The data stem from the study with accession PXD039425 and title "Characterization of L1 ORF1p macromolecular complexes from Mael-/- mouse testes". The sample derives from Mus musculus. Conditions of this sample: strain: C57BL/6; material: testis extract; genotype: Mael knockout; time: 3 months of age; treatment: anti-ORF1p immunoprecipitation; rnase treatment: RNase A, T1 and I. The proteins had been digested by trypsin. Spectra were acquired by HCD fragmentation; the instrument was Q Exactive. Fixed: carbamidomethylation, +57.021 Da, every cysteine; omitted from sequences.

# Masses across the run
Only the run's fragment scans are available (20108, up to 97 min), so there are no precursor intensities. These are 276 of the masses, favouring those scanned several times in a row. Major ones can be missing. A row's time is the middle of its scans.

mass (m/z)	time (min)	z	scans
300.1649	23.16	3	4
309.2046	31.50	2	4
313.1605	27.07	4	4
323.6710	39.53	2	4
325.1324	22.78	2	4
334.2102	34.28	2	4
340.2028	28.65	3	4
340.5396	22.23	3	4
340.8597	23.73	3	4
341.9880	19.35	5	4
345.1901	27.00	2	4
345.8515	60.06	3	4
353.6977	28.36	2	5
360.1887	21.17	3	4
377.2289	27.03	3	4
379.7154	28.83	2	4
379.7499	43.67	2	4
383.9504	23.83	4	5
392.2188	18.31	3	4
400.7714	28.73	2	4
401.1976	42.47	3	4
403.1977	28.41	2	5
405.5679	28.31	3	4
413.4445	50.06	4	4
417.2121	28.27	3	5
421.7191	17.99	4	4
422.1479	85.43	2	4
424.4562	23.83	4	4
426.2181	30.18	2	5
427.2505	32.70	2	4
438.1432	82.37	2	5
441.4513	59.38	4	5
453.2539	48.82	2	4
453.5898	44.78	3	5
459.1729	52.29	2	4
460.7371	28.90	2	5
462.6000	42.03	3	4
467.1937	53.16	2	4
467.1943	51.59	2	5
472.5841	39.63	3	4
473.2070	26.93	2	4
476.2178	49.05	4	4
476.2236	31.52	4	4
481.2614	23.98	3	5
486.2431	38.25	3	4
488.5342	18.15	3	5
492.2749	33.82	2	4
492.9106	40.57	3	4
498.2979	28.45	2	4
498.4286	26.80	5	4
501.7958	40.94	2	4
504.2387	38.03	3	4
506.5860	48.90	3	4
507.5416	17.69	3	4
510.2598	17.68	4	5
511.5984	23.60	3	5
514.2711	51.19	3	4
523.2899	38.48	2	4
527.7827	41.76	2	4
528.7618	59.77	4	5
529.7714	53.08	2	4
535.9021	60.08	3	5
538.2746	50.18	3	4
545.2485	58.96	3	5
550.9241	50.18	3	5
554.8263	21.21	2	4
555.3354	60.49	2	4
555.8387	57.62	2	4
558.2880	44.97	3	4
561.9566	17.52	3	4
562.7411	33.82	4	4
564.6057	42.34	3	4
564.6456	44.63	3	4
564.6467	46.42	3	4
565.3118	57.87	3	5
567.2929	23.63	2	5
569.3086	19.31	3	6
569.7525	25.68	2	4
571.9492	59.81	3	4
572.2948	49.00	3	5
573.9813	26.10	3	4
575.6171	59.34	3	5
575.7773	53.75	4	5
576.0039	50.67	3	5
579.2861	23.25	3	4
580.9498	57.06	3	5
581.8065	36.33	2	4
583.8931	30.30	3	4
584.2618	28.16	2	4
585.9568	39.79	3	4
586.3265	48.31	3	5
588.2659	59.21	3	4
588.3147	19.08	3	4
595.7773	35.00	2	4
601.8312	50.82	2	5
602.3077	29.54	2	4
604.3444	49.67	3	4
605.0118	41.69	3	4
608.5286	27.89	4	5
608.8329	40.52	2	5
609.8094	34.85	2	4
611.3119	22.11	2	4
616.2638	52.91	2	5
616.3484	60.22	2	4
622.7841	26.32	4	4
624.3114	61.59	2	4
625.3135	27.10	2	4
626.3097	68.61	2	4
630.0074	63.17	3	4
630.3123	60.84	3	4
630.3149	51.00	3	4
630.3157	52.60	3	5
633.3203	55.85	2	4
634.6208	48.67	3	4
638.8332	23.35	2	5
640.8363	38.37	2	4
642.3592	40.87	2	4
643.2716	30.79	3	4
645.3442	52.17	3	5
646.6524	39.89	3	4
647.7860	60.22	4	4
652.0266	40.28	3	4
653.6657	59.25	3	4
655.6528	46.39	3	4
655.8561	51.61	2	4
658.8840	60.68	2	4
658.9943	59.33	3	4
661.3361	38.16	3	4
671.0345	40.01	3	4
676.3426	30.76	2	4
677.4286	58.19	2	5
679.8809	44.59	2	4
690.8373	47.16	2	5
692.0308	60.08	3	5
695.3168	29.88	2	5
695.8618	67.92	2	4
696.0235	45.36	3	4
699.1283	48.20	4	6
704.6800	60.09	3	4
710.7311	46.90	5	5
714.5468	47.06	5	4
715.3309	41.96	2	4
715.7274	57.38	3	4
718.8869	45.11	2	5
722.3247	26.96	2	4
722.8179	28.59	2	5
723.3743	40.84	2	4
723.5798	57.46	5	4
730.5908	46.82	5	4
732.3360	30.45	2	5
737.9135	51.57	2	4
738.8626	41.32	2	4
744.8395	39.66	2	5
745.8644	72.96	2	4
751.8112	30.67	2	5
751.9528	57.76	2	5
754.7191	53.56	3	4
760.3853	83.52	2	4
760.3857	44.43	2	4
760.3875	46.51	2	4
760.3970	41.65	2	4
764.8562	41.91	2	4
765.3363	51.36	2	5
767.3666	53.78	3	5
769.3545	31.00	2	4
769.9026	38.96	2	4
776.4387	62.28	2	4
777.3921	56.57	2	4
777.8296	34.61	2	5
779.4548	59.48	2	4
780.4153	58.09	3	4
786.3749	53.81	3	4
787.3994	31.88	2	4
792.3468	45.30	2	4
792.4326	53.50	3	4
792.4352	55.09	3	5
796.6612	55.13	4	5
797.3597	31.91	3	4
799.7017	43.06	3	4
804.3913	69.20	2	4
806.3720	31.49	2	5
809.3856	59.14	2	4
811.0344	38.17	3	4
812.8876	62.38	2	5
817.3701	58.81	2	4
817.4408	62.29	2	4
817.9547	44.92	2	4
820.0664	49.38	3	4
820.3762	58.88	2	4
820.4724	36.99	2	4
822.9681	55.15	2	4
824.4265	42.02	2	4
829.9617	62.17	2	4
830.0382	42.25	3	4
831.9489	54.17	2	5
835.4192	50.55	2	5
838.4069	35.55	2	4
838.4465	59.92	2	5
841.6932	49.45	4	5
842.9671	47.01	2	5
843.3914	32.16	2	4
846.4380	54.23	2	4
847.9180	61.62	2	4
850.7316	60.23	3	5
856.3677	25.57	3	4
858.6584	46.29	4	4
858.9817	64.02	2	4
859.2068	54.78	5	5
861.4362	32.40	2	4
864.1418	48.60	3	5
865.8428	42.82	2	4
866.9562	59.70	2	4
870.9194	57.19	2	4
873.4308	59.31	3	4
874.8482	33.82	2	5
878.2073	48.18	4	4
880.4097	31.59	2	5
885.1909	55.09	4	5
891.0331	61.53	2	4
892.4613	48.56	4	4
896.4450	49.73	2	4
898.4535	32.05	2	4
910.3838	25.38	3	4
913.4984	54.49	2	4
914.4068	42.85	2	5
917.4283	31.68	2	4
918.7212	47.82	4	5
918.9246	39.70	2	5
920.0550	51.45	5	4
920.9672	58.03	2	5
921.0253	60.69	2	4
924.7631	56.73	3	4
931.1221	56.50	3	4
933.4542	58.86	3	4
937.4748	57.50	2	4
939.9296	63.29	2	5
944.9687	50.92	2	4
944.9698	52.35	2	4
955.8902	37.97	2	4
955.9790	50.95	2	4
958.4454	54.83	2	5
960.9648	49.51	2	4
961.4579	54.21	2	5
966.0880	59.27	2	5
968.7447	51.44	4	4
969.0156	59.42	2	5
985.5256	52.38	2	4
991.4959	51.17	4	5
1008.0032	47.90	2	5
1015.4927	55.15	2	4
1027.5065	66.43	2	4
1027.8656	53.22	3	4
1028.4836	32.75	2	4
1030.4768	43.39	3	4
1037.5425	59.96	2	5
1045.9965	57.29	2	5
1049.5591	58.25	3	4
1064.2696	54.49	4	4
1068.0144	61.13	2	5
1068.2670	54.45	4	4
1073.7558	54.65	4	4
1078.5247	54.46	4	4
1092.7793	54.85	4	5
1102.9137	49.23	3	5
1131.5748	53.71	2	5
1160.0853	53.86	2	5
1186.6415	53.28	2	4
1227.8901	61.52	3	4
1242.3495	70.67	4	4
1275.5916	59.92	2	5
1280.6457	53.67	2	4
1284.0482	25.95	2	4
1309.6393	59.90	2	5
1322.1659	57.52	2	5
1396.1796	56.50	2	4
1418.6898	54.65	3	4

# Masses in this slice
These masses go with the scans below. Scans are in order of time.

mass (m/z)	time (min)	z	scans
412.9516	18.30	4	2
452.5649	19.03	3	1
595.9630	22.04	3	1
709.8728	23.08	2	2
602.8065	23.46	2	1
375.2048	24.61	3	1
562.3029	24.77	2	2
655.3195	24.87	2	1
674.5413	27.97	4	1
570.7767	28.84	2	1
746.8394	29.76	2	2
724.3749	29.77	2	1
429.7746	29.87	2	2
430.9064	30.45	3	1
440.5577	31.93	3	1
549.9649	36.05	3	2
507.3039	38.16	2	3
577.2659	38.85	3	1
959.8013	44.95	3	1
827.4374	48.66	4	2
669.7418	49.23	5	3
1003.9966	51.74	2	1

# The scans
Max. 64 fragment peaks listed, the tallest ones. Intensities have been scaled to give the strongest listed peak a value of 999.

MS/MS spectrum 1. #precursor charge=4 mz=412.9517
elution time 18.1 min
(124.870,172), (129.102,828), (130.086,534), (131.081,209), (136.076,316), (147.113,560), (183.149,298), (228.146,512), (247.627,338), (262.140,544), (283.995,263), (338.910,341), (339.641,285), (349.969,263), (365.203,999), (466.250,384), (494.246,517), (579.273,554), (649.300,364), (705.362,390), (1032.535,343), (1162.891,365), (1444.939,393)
Assignments:
- y1 +K, 147.113
- y2 +D, 262.140
- b2 +AR, 228.146
- b3 +H, 365.203
- b4 +E, 494.246
- b4^2, 247.627
- b10^2, 579.273
- y1-H2O, 129.102
- y1-NH3, 130.086
- a4, 466.250
Sequence: ARHEPINHSDMVDK (90%)

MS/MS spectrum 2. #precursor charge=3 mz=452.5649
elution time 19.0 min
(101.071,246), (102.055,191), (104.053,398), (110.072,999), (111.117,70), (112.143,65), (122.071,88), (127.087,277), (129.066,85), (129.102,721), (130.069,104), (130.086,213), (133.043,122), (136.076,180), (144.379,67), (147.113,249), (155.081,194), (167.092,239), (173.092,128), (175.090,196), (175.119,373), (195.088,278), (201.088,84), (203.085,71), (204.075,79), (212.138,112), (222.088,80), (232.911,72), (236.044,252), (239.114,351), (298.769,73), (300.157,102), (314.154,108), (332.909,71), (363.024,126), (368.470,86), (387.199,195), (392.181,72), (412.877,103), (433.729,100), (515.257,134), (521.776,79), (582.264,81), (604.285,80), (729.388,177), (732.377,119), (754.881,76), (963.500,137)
Assignments:
- y1 +R, 175.119
- y3 +PD, 387.199
- y4 +Q, 515.257
- y6 +TL, 729.388
- y7^2 +H, 433.729
- y8 +P, 963.500
- b2 +TH, 239.114
- b6^2, 314.154
- y9-H2O^2, 521.776
- imm. Q, 101.071
- imm. H, 110.072
Sequence: THGPPHTLQPDR (99%)

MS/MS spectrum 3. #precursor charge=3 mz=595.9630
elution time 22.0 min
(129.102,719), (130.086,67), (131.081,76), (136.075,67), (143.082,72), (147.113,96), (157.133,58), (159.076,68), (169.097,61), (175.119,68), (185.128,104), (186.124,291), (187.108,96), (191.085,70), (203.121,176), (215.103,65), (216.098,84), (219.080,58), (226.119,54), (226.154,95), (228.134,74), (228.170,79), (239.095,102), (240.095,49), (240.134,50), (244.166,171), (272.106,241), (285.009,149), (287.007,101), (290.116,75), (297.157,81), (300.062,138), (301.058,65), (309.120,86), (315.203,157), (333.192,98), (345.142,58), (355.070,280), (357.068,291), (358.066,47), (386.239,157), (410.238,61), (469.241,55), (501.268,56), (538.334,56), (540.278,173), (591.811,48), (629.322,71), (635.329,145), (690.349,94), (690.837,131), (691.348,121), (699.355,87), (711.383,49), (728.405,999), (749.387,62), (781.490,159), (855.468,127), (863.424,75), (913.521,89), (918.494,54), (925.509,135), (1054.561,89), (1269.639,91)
Assignments:
- y1 +K, 147.113
- y3 +PA, 315.203
- y4 +A, 386.239
- y5 +D, 501.268
- y6 +Q, 629.322
- y9 +APK, 925.509
- y10 +E, 1054.561
- y11^2 +Q, 591.811
- y12 +S, 1269.639
- y12^2, 635.329
- y13^2 +Q, 699.355
- b2 +AS, 159.076
- b3 +M, 290.116
- y1-H2O, 129.102
- y1-NH3, 130.086
- y13-H2O^2, 690.349
- y13-NH3^2, 690.837
- b3-H2O, 272.106
- a2, 131.081
- internal APA, 240.134
- internal SQE, 345.142
- internal PKQD, 469.241
- internal PKQDA, 540.278
Sequence: ASMVQSQEAPKQDAPAK (98%)

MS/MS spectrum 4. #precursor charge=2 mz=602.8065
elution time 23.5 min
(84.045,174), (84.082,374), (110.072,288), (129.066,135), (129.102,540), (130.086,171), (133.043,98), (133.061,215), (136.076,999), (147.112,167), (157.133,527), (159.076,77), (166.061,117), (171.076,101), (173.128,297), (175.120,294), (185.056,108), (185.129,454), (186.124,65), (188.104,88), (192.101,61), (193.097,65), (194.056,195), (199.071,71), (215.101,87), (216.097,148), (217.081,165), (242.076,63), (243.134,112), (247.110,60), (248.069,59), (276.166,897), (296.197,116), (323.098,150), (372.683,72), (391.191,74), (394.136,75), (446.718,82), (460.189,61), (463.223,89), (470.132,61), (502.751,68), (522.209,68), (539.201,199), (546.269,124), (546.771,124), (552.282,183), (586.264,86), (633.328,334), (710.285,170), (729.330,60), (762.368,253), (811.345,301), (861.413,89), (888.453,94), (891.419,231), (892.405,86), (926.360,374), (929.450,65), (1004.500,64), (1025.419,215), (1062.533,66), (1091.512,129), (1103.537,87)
Assignments:
- y1 +R, 175.120
- y2 +T, 276.166
- y3 +D, 391.191
- y6 +GGK, 633.328
- y7 +E, 762.368
- y8 +E, 891.419
- y9 +L, 1004.500
- y9^2, 502.751
- y10 +S, 1091.512
- y10^2, 546.269
- b9, 929.450
- y7-H2O^2, 372.683
- b3-H2O, 296.197
- a2, 173.128
- imm. E-H2O, 84.045
- imm. K-NH3, 84.082
- y10^2+i, 546.771
Sequence: LSLEEGGKDTR (90%)

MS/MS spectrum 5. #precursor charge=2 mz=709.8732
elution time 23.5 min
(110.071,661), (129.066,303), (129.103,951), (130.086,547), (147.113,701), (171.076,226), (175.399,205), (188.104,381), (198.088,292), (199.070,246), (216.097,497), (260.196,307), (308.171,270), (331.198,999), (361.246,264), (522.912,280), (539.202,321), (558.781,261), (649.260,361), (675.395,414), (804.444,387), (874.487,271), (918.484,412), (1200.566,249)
Assignments: none
Sequence: unknown

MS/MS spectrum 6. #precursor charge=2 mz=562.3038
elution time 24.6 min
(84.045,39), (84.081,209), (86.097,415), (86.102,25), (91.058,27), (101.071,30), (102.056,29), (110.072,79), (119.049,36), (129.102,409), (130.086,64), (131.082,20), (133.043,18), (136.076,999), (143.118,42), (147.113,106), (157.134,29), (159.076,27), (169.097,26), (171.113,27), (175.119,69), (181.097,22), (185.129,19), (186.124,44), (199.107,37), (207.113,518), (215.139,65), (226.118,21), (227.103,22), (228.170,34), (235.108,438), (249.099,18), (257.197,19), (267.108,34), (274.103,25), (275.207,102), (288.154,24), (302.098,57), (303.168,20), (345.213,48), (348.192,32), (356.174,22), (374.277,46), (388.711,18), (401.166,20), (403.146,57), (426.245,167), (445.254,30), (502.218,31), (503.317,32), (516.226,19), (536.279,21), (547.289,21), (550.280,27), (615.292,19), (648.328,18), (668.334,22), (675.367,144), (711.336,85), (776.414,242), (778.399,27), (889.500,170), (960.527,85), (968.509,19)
Assignments:
- y1 +K, 147.113
- y2 +K, 275.207
- y3 +V, 374.277
- y4 +E, 503.317
- y6 +GD, 675.367
- y7 +T, 776.414
- y7^2, 388.711
- y8 +L, 889.500
- y8^2, 445.254
- y9 +A, 960.527
- b2 +YA, 235.108
- b3 +L, 348.192
- y1-H2O, 129.102
- y1-NH3, 130.086
- y2-H2O, 257.197
- a2, 207.113
- internal TG-CO, 131.082
- internal AL-CO, 157.134
- internal TG, 159.076
- internal AL, 185.129
- internal LT, 215.139
- internal VK, 228.170
- internal TGD, 274.103
- internal GDE, 302.098
- internal GDEV, 401.166
- internal TGDE, 403.146
- imm. E-H2O, 84.045
- imm. K-NH3, 84.081
- imm. L/I, 86.097
- imm. E, 102.056
- imm. Y, 136.076
Sequence: YALTGDEVKK (99%)

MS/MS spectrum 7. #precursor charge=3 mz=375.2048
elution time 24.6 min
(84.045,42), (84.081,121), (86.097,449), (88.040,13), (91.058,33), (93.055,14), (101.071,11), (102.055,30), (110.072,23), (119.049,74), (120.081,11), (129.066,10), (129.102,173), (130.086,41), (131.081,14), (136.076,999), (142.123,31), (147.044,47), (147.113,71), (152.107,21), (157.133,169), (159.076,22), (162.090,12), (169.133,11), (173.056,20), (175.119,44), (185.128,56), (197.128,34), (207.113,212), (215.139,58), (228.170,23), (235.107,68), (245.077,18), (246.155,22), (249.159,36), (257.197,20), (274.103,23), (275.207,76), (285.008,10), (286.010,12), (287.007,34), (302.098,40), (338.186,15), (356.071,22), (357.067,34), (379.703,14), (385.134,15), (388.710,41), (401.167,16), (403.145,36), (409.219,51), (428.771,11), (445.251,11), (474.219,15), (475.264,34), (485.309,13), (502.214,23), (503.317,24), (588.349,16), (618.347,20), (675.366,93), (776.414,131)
The same neutral mass as scan 6, in a different charge state and at about the same time. The peaks in common include scan 6's b2, y1, y2, y4, y6, y7, y7^2 and y8^2.
Assignments:
- y1 +K, 147.113
- y2 +K, 275.207
- y4 +EV, 503.317
- y5 +D, 618.347
- y6 +G, 675.366
- y6^2, 338.186
- y7 +T, 776.414
- y7^2, 388.710
- y8^2 +L, 445.251
- b2 +YA, 235.107
- y1-H2O, 129.102
- y1-NH3, 130.086
- y2-H2O, 257.197
- y4-H2O, 485.309
- y7-H2O^2, 379.703
- a2, 207.113
- internal TG-CO, 131.081
- internal AL-CO, 157.133
- internal TG, 159.076
- internal GD, 173.056
- internal AL, 185.128
- internal LT-H2O, 197.128
- internal LT, 215.139
- internal VK, 228.170
- internal DE, 245.077
- internal TGD, 274.103
- internal GDE, 302.098
- internal GDEV, 401.167
- internal TGDE, 403.145
- imm. E-H2O, 84.045
- imm. K-NH3, 84.081
- imm. L/I, 86.097
- imm. D, 88.040
- imm. E, 102.055
- imm. Y, 136.076
Sequence: YALTGDEVKK (99%)

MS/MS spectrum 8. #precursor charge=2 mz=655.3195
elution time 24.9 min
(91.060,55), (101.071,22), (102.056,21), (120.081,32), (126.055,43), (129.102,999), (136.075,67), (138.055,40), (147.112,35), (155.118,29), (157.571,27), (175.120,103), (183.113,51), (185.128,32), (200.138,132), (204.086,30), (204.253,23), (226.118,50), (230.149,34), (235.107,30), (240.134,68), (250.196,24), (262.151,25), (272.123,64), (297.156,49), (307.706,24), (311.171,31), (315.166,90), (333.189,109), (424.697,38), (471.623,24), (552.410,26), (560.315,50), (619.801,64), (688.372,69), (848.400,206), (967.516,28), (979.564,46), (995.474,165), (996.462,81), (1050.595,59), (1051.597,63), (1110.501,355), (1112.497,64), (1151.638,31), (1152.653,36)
Assignments:
- y1 +R, 175.120
- y2 +S, 262.151
- y3 +A, 333.189
- y5 +NI, 560.315
- y6 +Q, 688.372
- y7 +C, 848.400
- y8 +F, 995.474
- y9 +D, 1110.501
- y10^2 +K, 619.801
- b2 +AK, 200.138
- b3 +D, 315.166
- b2-NH3, 183.113
- b3-H2O, 297.156
- internal IA, 185.128
- imm. Q, 101.071
- imm. F, 120.081
Sequence: AKDFCQNIASR (99%)

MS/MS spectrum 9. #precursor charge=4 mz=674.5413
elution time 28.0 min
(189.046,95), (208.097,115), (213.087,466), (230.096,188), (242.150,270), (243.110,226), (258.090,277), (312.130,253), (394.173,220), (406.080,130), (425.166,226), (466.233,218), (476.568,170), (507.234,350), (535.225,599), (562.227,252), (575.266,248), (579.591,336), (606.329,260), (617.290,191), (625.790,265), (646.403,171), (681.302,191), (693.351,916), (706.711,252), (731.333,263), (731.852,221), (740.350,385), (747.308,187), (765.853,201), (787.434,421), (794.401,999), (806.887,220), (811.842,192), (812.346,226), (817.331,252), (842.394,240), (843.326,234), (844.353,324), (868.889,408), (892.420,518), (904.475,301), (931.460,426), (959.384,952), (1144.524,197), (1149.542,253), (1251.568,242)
Assignments:
- y6, 606.329
- y7 +S, 693.351
- y8 +T, 794.401
- y9 +H, 931.460
- y9^2, 466.233
- y11 +SM, 1149.542
- y11^2, 575.266
- y12^2 +T, 625.790
- y14^2 +TQ, 740.350
- y16^2 +PC, 868.889
- y16^3, 579.591
- b5, 535.225
- b7 +PD, 747.308
- b8 +P, 844.353
- b9 +D, 959.384
- b15^2, 817.331
- y12-NH3^2, 617.290
- y13-NH3^2, 681.302
- y14-H2O^2, 731.333
- y15-NH3^2, 811.842
- a5, 507.234
- internal PD, 213.087
- internal PC-CO, 230.096
- internal PC, 258.090
- internal PDPD, 425.166
- y15-NH3^2+i, 812.346
Sequence: DGPQHPDPDPCTQTSMHTSGSLSSR (99%)

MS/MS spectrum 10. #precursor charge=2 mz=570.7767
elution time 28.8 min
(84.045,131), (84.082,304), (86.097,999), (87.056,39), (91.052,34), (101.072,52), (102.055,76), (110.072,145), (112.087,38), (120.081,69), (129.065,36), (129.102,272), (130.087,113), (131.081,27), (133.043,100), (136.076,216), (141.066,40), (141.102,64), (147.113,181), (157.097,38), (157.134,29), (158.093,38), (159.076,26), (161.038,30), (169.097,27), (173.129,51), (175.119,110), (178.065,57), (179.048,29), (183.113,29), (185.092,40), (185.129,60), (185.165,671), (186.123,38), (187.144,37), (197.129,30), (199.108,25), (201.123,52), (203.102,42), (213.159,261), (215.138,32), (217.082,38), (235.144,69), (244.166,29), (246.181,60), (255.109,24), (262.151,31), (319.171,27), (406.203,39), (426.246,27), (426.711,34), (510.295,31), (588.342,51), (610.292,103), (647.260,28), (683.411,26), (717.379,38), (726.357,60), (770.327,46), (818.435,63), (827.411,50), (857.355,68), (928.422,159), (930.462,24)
Assignments:
- y1 +R, 175.119
- y3 +SG, 319.171
- y4 +S, 406.203
- y6 +GF, 610.292
- y7 +C, 770.327
- y8 +S, 857.355
- b2 +VL, 213.159
- y1-NH3, 158.093
- a2, 185.165
- internal AS-CO, 131.081
- internal AS-H2O, 141.066
- internal LA-CO, 157.134
- internal AS, 159.076
- internal LA, 185.129
- imm. L/I, 86.097
- imm. R-NH3, 112.087
- imm. F, 120.081
- imm. C(cam), 133.043
Sequence: VLASCGFSSGR (99%)

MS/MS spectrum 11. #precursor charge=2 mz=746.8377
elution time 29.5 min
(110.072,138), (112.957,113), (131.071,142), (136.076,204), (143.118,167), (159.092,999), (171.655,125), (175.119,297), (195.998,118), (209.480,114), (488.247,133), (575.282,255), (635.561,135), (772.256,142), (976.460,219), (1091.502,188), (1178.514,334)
Assignments:
- y1 +R, 175.119
- y4 +SPE, 488.247
- y5 +S, 575.282
- y9, 976.460
- y10 +D, 1091.502
- y11 +S, 1178.514
- imm. W, 159.092
Sequence: AGWSDSSQVSSPER (90%)

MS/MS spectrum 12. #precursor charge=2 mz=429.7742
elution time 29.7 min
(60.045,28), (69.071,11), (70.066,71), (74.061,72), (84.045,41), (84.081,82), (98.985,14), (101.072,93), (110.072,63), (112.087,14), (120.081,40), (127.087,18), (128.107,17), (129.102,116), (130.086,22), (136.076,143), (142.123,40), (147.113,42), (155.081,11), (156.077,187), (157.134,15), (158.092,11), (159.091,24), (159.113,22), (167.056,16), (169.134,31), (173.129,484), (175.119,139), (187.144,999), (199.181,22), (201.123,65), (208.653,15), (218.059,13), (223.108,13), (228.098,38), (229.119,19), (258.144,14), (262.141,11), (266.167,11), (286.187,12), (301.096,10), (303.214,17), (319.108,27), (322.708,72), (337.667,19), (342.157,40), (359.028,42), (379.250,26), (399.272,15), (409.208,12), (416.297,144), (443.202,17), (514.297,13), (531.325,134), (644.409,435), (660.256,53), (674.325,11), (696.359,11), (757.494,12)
Assignments:
- y1 +R, 175.119
- y2 +K, 303.214
- y3 +L, 416.297
- y4 +D, 531.325
- y4^2, 266.167
- y5 +L, 644.409
- y5^2, 322.708
- y6 +I, 757.494
- y6^2, 379.250
- y1-NH3, 158.092
- y2-NH3, 286.187
- y3-NH3, 399.272
- y4-NH3, 514.297
- a1, 74.061
- a2, 187.144
- internal LD-CO, 201.123
- internal LD, 229.119
- imm. K-NH3, 84.081
- imm. R-NH3, 112.087
Sequence: TILDLKR (99%)

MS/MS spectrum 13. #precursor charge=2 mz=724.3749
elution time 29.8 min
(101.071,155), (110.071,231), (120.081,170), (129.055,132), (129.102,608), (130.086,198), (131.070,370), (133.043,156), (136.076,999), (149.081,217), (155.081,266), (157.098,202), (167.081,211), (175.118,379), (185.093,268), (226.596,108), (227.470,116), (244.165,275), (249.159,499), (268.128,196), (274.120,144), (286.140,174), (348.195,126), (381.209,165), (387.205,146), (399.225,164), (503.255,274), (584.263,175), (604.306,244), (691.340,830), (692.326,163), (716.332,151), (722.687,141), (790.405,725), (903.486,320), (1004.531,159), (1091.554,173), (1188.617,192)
Assignments:
- y1 +R, 175.118
- y5, 503.255
- y6 +T, 604.306
- y7 +S, 691.340
- y8 +V, 790.405
- y9 +L, 903.486
- y10 +T, 1004.531
- y11 +S, 1091.554
- y12 +P, 1188.617
- b2-H2O, 155.081
- internal TSP-H2O, 268.128
- internal TSP, 286.140
- internal PSTL, 399.225
Sequence: ATSPSTLVSTGPSSR (99%)

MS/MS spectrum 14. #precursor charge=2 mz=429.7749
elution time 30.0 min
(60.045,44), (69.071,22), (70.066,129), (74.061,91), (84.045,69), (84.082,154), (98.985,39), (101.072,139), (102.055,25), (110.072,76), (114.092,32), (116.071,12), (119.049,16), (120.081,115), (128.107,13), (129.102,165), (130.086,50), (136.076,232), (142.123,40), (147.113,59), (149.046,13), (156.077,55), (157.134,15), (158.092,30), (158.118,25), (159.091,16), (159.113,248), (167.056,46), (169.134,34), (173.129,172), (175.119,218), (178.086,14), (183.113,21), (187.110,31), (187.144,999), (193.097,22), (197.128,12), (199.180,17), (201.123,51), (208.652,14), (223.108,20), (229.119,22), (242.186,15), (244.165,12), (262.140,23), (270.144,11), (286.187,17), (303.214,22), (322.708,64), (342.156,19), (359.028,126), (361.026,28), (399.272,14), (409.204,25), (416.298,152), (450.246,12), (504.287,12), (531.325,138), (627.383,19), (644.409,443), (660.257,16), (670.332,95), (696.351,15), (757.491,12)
Same precursor as scan 12 and at about the same time. Recurring here: scan 12's y1, y2, y3, y4, y5, y5^2 and y6.
Assignments:
- y1 +R, 175.119
- y2 +K, 303.214
- y3 +L, 416.298
- y4 +D, 531.325
- y5 +L, 644.409
- y5^2, 322.708
- y6 +I, 757.491
- y1-NH3, 158.092
- y2-NH3, 286.187
- y3-NH3, 399.272
- y5-NH3, 627.383
- b2-H2O, 197.128
- a1, 74.061
- a2, 187.144
- internal LD-CO, 201.123
- internal LD, 229.119
- internal LK, 242.186
- imm. K-NH3, 84.082
Sequence: TILDLKR (99%)

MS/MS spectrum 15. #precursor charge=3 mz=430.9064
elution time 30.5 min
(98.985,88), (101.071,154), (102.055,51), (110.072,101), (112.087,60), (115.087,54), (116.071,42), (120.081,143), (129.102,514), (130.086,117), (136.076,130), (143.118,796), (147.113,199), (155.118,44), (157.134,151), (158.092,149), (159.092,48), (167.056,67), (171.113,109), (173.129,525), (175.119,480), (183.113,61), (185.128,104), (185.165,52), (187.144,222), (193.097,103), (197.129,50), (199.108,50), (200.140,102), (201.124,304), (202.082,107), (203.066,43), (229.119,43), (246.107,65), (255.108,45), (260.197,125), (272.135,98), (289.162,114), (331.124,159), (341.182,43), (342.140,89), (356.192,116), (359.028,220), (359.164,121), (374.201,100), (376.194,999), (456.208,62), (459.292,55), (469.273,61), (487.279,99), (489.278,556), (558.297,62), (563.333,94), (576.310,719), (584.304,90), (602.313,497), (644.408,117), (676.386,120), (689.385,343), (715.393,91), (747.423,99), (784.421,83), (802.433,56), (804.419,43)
Assignments:
- y1 +R, 175.119
- y2 +N, 289.162
- y3 +S, 376.194
- y4 +I, 489.278
- y5 +S, 576.310
- y6 +L, 689.385
- y7 +D, 804.419
- b4, 374.201
- b6 +ID, 602.313
- b7 +L, 715.393
- b8 +S, 802.433
- y1-NH3, 158.092
- y2-NH3, 272.135
- y3-NH3, 359.164
- y5-H2O, 558.297
- b2-NH3, 199.108
- b4-H2O, 356.192
- b5-H2O, 469.273
- b6-H2O, 584.304
- b8-H2O, 784.421
- internal LS-CO, 173.129
- internal LS-H2O, 183.113
- internal LS, 201.124
- internal SN, 202.082
- internal ID, 229.119
- internal SGT, 246.107
- imm. R-NH3, 112.087
Sequence: KSGTIDLSISNR (99%)

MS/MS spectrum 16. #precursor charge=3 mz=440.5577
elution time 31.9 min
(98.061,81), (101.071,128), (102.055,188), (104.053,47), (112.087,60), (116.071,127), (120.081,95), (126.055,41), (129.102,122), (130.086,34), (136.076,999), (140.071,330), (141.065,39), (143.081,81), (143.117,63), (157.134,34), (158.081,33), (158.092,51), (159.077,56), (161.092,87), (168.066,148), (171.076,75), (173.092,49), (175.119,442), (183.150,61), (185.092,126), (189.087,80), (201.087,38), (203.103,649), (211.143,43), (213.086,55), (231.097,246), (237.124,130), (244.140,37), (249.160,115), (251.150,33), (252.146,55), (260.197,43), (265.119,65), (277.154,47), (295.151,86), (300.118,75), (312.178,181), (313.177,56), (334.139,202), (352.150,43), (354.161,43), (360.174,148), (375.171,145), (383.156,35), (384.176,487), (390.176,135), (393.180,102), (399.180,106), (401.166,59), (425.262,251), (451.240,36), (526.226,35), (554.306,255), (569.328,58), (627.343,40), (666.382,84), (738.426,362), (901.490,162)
Assignments:
- y1 +R, 175.119
- y2 +H, 312.178
- y3 +I, 425.262
- y4 +E, 554.306
- y5^2 +A, 313.177
- y6 +L, 738.426
- y7 +Y, 901.490
- b2 +TE, 231.097
- y1-NH3, 158.092
- y2-NH3, 295.151
- b2-H2O, 213.086
- b3-H2O, 300.118
- b4-H2O, 401.166
- a2, 203.103
- internal ST-CO, 161.092
- internal ST-H2O, 171.076
- internal AE-CO, 173.092
- internal ST, 189.087
- internal AE, 201.087
- internal TY-CO, 237.124
- internal YL-CO, 249.160
- internal IH, 251.150
- internal TY, 265.119
- internal YL, 277.154
- internal STY-H2O, 334.139
- internal STY, 352.150
- imm. E, 102.055
- imm. R-NH3, 112.087
- imm. Y, 136.076
Sequence: TESTYLAEIHR (99%)

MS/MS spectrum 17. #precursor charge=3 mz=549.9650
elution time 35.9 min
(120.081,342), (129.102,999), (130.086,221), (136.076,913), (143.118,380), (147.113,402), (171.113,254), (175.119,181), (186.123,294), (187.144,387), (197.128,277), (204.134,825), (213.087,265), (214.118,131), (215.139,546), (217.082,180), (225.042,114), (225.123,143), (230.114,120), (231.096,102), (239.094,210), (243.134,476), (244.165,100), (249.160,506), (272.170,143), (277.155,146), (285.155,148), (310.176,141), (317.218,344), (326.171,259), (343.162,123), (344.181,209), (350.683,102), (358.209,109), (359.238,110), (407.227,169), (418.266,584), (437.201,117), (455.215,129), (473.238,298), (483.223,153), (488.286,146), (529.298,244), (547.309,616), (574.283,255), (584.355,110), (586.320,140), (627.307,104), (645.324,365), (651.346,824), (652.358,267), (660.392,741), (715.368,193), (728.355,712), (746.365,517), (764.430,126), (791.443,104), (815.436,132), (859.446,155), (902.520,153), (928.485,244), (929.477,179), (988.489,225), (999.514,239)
Assignments:
- y1 +K, 147.113
- y2 +G, 204.134
- y3 +L, 317.218
- y4 +T, 418.266
- y5 +E, 547.309
- y6 +I, 660.392
- y8 +LE, 902.520
- b3 +KTQ, 358.209
- b5 +SE, 574.283
- b6 +A, 645.324
- b7 +T, 746.365
- b8 +L, 859.446
- b9 +E, 988.489
- y1-H2O, 129.102
- y1-NH3, 130.086
- y2-H2O, 186.123
- y5-H2O, 529.298
- b4-H2O^2, 214.118
- b6-H2O, 627.307
- b7-H2O, 728.355
- internal TLE-H2O, 326.171
- internal TLE, 344.181
Sequence: KTQSEATLEIETLGK (99%)
Probably co-isolated: VANVELYYK (2+), giving b2 171.113, b3 285.155, y2 310.176, y3 473.238, y4 586.320, y5 715.368, y8 999.514

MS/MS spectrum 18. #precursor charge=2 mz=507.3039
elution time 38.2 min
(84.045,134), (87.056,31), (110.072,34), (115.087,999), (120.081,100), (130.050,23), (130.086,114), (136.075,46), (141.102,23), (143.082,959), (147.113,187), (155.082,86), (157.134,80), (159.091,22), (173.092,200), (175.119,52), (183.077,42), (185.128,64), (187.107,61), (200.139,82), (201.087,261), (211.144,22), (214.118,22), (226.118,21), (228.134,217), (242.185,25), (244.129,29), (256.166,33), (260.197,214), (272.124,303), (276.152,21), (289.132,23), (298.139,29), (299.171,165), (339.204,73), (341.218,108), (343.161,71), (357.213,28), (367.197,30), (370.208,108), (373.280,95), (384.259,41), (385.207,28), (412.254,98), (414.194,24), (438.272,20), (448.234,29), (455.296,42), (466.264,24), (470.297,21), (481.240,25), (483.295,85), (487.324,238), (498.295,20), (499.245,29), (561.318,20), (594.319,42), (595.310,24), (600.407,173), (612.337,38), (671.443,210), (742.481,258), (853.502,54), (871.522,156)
Assignments:
- y1 +K, 147.113
- y2 +L, 260.197
- y3 +I, 373.280
- y4 +N, 487.324
- y5 +I, 600.407
- y6 +A, 671.443
- y7 +A, 742.481
- y8 +E, 871.522
- b2 +AA, 143.082
- b3 +E, 272.124
- b4 +A, 343.161
- b5 +A, 414.194
- y1-NH3, 130.086
- y2-H2O, 242.185
- y4-NH3, 470.297
- a2, 115.087
- a3, 244.129
- precursor-H2O^2, 498.295
- internal AI-CO, 157.134
- internal AE-CO, 173.092
- internal AE-H2O, 183.077
- internal AI, 185.128
- internal IN-CO, 200.139
- internal AE, 201.087
- internal IN, 228.134
- internal AAI, 256.166
- internal AIN, 299.171
- internal INI, 341.218
- internal AAIN, 370.208
- internal EAAI, 385.207
- internal AINI, 412.254
- imm. E-H2O, 84.045
- imm. N, 87.056
Sequence: AAEAAINILK (99%)

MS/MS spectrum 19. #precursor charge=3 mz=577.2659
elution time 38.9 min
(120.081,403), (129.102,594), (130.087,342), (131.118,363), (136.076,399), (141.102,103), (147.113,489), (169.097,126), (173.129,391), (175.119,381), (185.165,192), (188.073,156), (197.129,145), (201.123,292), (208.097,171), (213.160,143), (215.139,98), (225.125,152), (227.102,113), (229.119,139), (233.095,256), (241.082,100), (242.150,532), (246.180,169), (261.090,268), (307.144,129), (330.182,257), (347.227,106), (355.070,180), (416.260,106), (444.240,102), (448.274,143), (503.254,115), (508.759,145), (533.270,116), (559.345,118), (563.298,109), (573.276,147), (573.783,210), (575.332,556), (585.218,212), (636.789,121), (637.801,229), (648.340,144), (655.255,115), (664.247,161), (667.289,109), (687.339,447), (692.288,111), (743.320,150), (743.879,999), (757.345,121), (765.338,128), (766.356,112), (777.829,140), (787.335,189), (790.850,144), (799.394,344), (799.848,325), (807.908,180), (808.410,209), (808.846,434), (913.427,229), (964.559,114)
Assignments:
- y1 +K, 147.113
- y2 +V, 246.180
- y3 +T, 347.227
- y4 +T, 448.274
- y5 +D, 563.298
- y11^2, 636.789
- y14^2 +GAE, 765.338
- y15^2 +S, 808.846
- b2 +IS, 201.123
- y1-H2O, 129.102
- y1-NH3, 130.087
- y6-NH3^2, 330.182
- y12-H2O^2, 692.288
- y15-H2O^2, 799.848
- a2, 173.129
Sequence: ISGAEDSIENIDTTVK + a calcium ion in place of two protons (+37.947 Da) (site open) (90%)

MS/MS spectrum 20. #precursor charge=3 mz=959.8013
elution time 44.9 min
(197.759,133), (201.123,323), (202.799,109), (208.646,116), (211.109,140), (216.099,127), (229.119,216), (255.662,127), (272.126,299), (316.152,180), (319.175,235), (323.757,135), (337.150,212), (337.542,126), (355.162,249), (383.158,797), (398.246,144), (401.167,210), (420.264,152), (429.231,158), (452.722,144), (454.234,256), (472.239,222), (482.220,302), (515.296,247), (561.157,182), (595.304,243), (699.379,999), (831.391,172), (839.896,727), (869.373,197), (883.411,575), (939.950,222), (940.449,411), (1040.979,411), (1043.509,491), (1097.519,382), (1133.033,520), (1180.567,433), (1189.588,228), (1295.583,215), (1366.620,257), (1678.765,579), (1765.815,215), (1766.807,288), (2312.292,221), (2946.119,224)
Assignments:
- y3 +GSR, 319.175
- y5 +PV, 515.296
- y7 +PS, 699.379
- y10 +SQE, 1043.509
- y11 +H, 1180.567
- y12 +D, 1295.583
- y13 +A, 1366.620
- y17, 1678.765
- y17^2, 839.896
- y18 +S, 1765.815
- y18^2, 883.411
- y19^2 +I, 939.950
- y21^2 +SD, 1040.979
- y22^2 +L, 1097.519
- y23^2 +A, 1133.033
- y24^2 +I, 1189.588
- b2 +EV, 229.119
- b4 +GD, 401.167
- y17-NH3^2, 831.391
- b2-H2O, 211.109
- b4-H2O, 383.158
- b5-H2O, 482.220
- b6-H2O, 595.304
- a2, 201.123
- internal SQ, 216.099
- internal VGD, 272.126
- internal LSD, 316.152
- internal QEP-H2O, 337.150
- internal QEP, 355.162
- internal LSDI, 429.231
- y19^2+i, 940.449
- y18+i, 1766.807
Sequence: EVGDVIALSDISPSGAADHSQEPSPVGSR (99%)

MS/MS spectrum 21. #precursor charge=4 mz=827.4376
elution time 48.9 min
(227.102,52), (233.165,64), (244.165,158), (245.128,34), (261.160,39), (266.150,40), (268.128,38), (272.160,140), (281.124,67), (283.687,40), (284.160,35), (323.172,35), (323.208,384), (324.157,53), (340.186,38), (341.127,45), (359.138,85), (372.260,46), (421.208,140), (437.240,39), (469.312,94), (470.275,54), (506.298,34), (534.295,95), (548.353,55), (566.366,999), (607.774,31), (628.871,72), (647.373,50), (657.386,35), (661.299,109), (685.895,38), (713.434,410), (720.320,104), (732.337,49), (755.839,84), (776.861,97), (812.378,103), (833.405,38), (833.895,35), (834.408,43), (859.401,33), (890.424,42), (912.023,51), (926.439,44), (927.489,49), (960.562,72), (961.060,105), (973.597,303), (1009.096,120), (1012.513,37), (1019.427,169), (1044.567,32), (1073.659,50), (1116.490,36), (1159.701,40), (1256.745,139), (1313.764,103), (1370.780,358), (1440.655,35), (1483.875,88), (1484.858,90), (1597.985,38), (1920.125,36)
Assignments:
- y2 +PK, 244.165
- y3 +K, 372.260
- y4 +P, 469.312
- y5 +P, 566.366
- y5^2, 283.687
- y6 +F, 713.434
- y8 +FI, 973.597
- y10 +SV, 1159.701
- y11 +P, 1256.745
- y11^2, 628.871
- y12 +G, 1313.764
- y12^2, 657.386
- y13 +G, 1370.780
- y13^2, 685.895
- y14 +L, 1483.875
- y17^2 +PEL, 912.023
- y18 +P, 1920.125
- y18^2, 960.562
- y19^2 +P, 1009.096
- y28^3, 1012.513
- b3 +TVA, 272.160
- internal PE, 227.102
- internal FI-CO, 233.165
- internal FP, 245.128
- internal FI, 261.160
- internal PSV-H2O, 266.150
- internal PSV, 284.160
- internal PPK, 323.208
- internal PPE, 324.157
- internal PEL, 340.186
- internal PTC-H2O, 341.127
- internal PTC, 359.138
- internal PPPE, 421.208
- internal PPEL, 437.240
- internal FPPK, 470.275
- internal PPPEL, 534.295
- internal PPPELL, 647.373
- internal PSTCSK, 661.299
- y18^2+i, 961.060
Sequence: TVAPSTCSKPTCPPPELLGGPSVFIFPPKPK (99%)

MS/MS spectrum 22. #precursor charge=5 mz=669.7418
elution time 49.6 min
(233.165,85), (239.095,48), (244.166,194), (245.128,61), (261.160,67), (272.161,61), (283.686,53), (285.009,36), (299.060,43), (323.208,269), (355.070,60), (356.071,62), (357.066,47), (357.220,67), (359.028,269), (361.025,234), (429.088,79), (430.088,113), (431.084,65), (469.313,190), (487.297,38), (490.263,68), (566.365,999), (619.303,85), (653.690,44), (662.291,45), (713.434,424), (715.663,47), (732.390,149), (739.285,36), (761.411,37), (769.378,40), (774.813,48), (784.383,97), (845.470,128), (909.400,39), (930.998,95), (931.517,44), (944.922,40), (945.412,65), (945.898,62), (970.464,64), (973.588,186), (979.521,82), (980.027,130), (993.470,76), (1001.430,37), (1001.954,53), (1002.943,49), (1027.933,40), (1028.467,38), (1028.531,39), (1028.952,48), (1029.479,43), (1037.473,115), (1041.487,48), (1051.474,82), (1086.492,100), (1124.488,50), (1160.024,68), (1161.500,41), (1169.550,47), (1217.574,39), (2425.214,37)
Assignments:
- y2 +PK, 244.166
- y4 +PK, 469.313
- y5 +P, 566.365
- y5^2, 283.686
- y6 +F, 713.434
- y6^2, 357.220
- y8 +FI, 973.588
- y8^2, 487.297
- y17^2, 930.998
- y18^2 +P, 979.521
- b3 +TVA, 272.161
- internal PPK, 323.208
- y18^2+i, 980.027
Sequence: TVAPSTCSKPTCPPPELLGGPSVFIFPPKPK with a calcium ion in place of two protons (+37.947 Da) (unlocalised) (40%); or none of these (60%)

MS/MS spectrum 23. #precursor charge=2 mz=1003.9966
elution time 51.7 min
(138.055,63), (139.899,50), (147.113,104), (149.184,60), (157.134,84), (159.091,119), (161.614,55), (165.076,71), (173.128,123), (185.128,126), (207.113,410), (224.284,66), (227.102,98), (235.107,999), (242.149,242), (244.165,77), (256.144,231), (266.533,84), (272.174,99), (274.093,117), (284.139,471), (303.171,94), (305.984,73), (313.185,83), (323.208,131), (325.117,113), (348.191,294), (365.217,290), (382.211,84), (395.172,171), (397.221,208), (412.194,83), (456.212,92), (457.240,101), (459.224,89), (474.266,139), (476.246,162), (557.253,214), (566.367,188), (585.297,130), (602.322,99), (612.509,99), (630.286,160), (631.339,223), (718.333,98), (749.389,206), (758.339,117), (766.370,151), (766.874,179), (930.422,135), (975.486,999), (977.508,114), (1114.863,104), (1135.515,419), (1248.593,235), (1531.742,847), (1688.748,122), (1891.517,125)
Assignments:
- y1 +K, 147.113
- y4 +QQA, 474.266
- y5 +Q, 602.322
- y6 +F, 749.389
- y8 +PE, 975.486
- y9 +C, 1135.515
- y10 +L, 1248.593
- y12 +PW, 1531.742
- y12^2, 766.370
- b2 +YA, 235.107
- b3 +L, 348.191
- b4 +Q, 476.246
- y4-NH3, 457.240
- y5-NH3, 585.297
- b4-NH3, 459.224
- a2, 207.113
- internal AL-CO, 157.134
- internal AL, 185.128
- internal PE, 227.102
- internal LQ, 242.149
- internal PW-CO, 256.144
- internal PW, 284.139
- internal ALQ, 313.185
- internal PWL, 397.221
- internal QPW, 412.194
- internal PWLC, 557.253
- internal PEFQQ, 630.286
- internal PEFQQQ, 758.339
- imm. W, 159.091
- y12^2+i, 766.874
Sequence: YALQPWLCPEFQQQAK (99%)

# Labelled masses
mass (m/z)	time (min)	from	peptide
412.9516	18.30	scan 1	ARHEPINHSDMVDK
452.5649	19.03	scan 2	THGPPHTLQPDR
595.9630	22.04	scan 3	ASMVQSQEAPKQDAPAK
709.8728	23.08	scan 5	no label
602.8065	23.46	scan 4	LSLEEGGKDTR
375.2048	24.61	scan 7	YALTGDEVKK
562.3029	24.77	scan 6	YALTGDEVKK
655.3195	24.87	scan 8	AKDFCQNIASR
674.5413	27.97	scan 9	DGPQHPDPDPCTQTSMHTSGSLSSR
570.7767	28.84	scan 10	VLASCGFSSGR
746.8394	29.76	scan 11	AGWSDSSQVSSPER
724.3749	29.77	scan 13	ATSPSTLVSTGPSSR
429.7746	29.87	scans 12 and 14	TILDLKR
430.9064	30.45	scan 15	KSGTIDLSISNR
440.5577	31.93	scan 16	TESTYLAEIHR
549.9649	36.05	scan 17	KTQSEATLEIETLGK
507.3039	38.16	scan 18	AAEAAINILK
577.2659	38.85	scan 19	ISGAEDSIENIDTTVK, carrying a calcium ion in place of two protons (+37.947 Da) at an undetermined site
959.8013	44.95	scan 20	EVGDVIALSDISPSGAADHSQEPSPVGSR
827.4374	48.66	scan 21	TVAPSTCSKPTCPPPELLGGPSVFIFPPKPK
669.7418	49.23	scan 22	TVAPSTCSKPTCPPPELLGGPSVFIFPPKPK + a calcium ion in place of two protons (+37.947 Da) (site open) (only a guess)
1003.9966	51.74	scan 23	YALQPWLCPEFQQQAK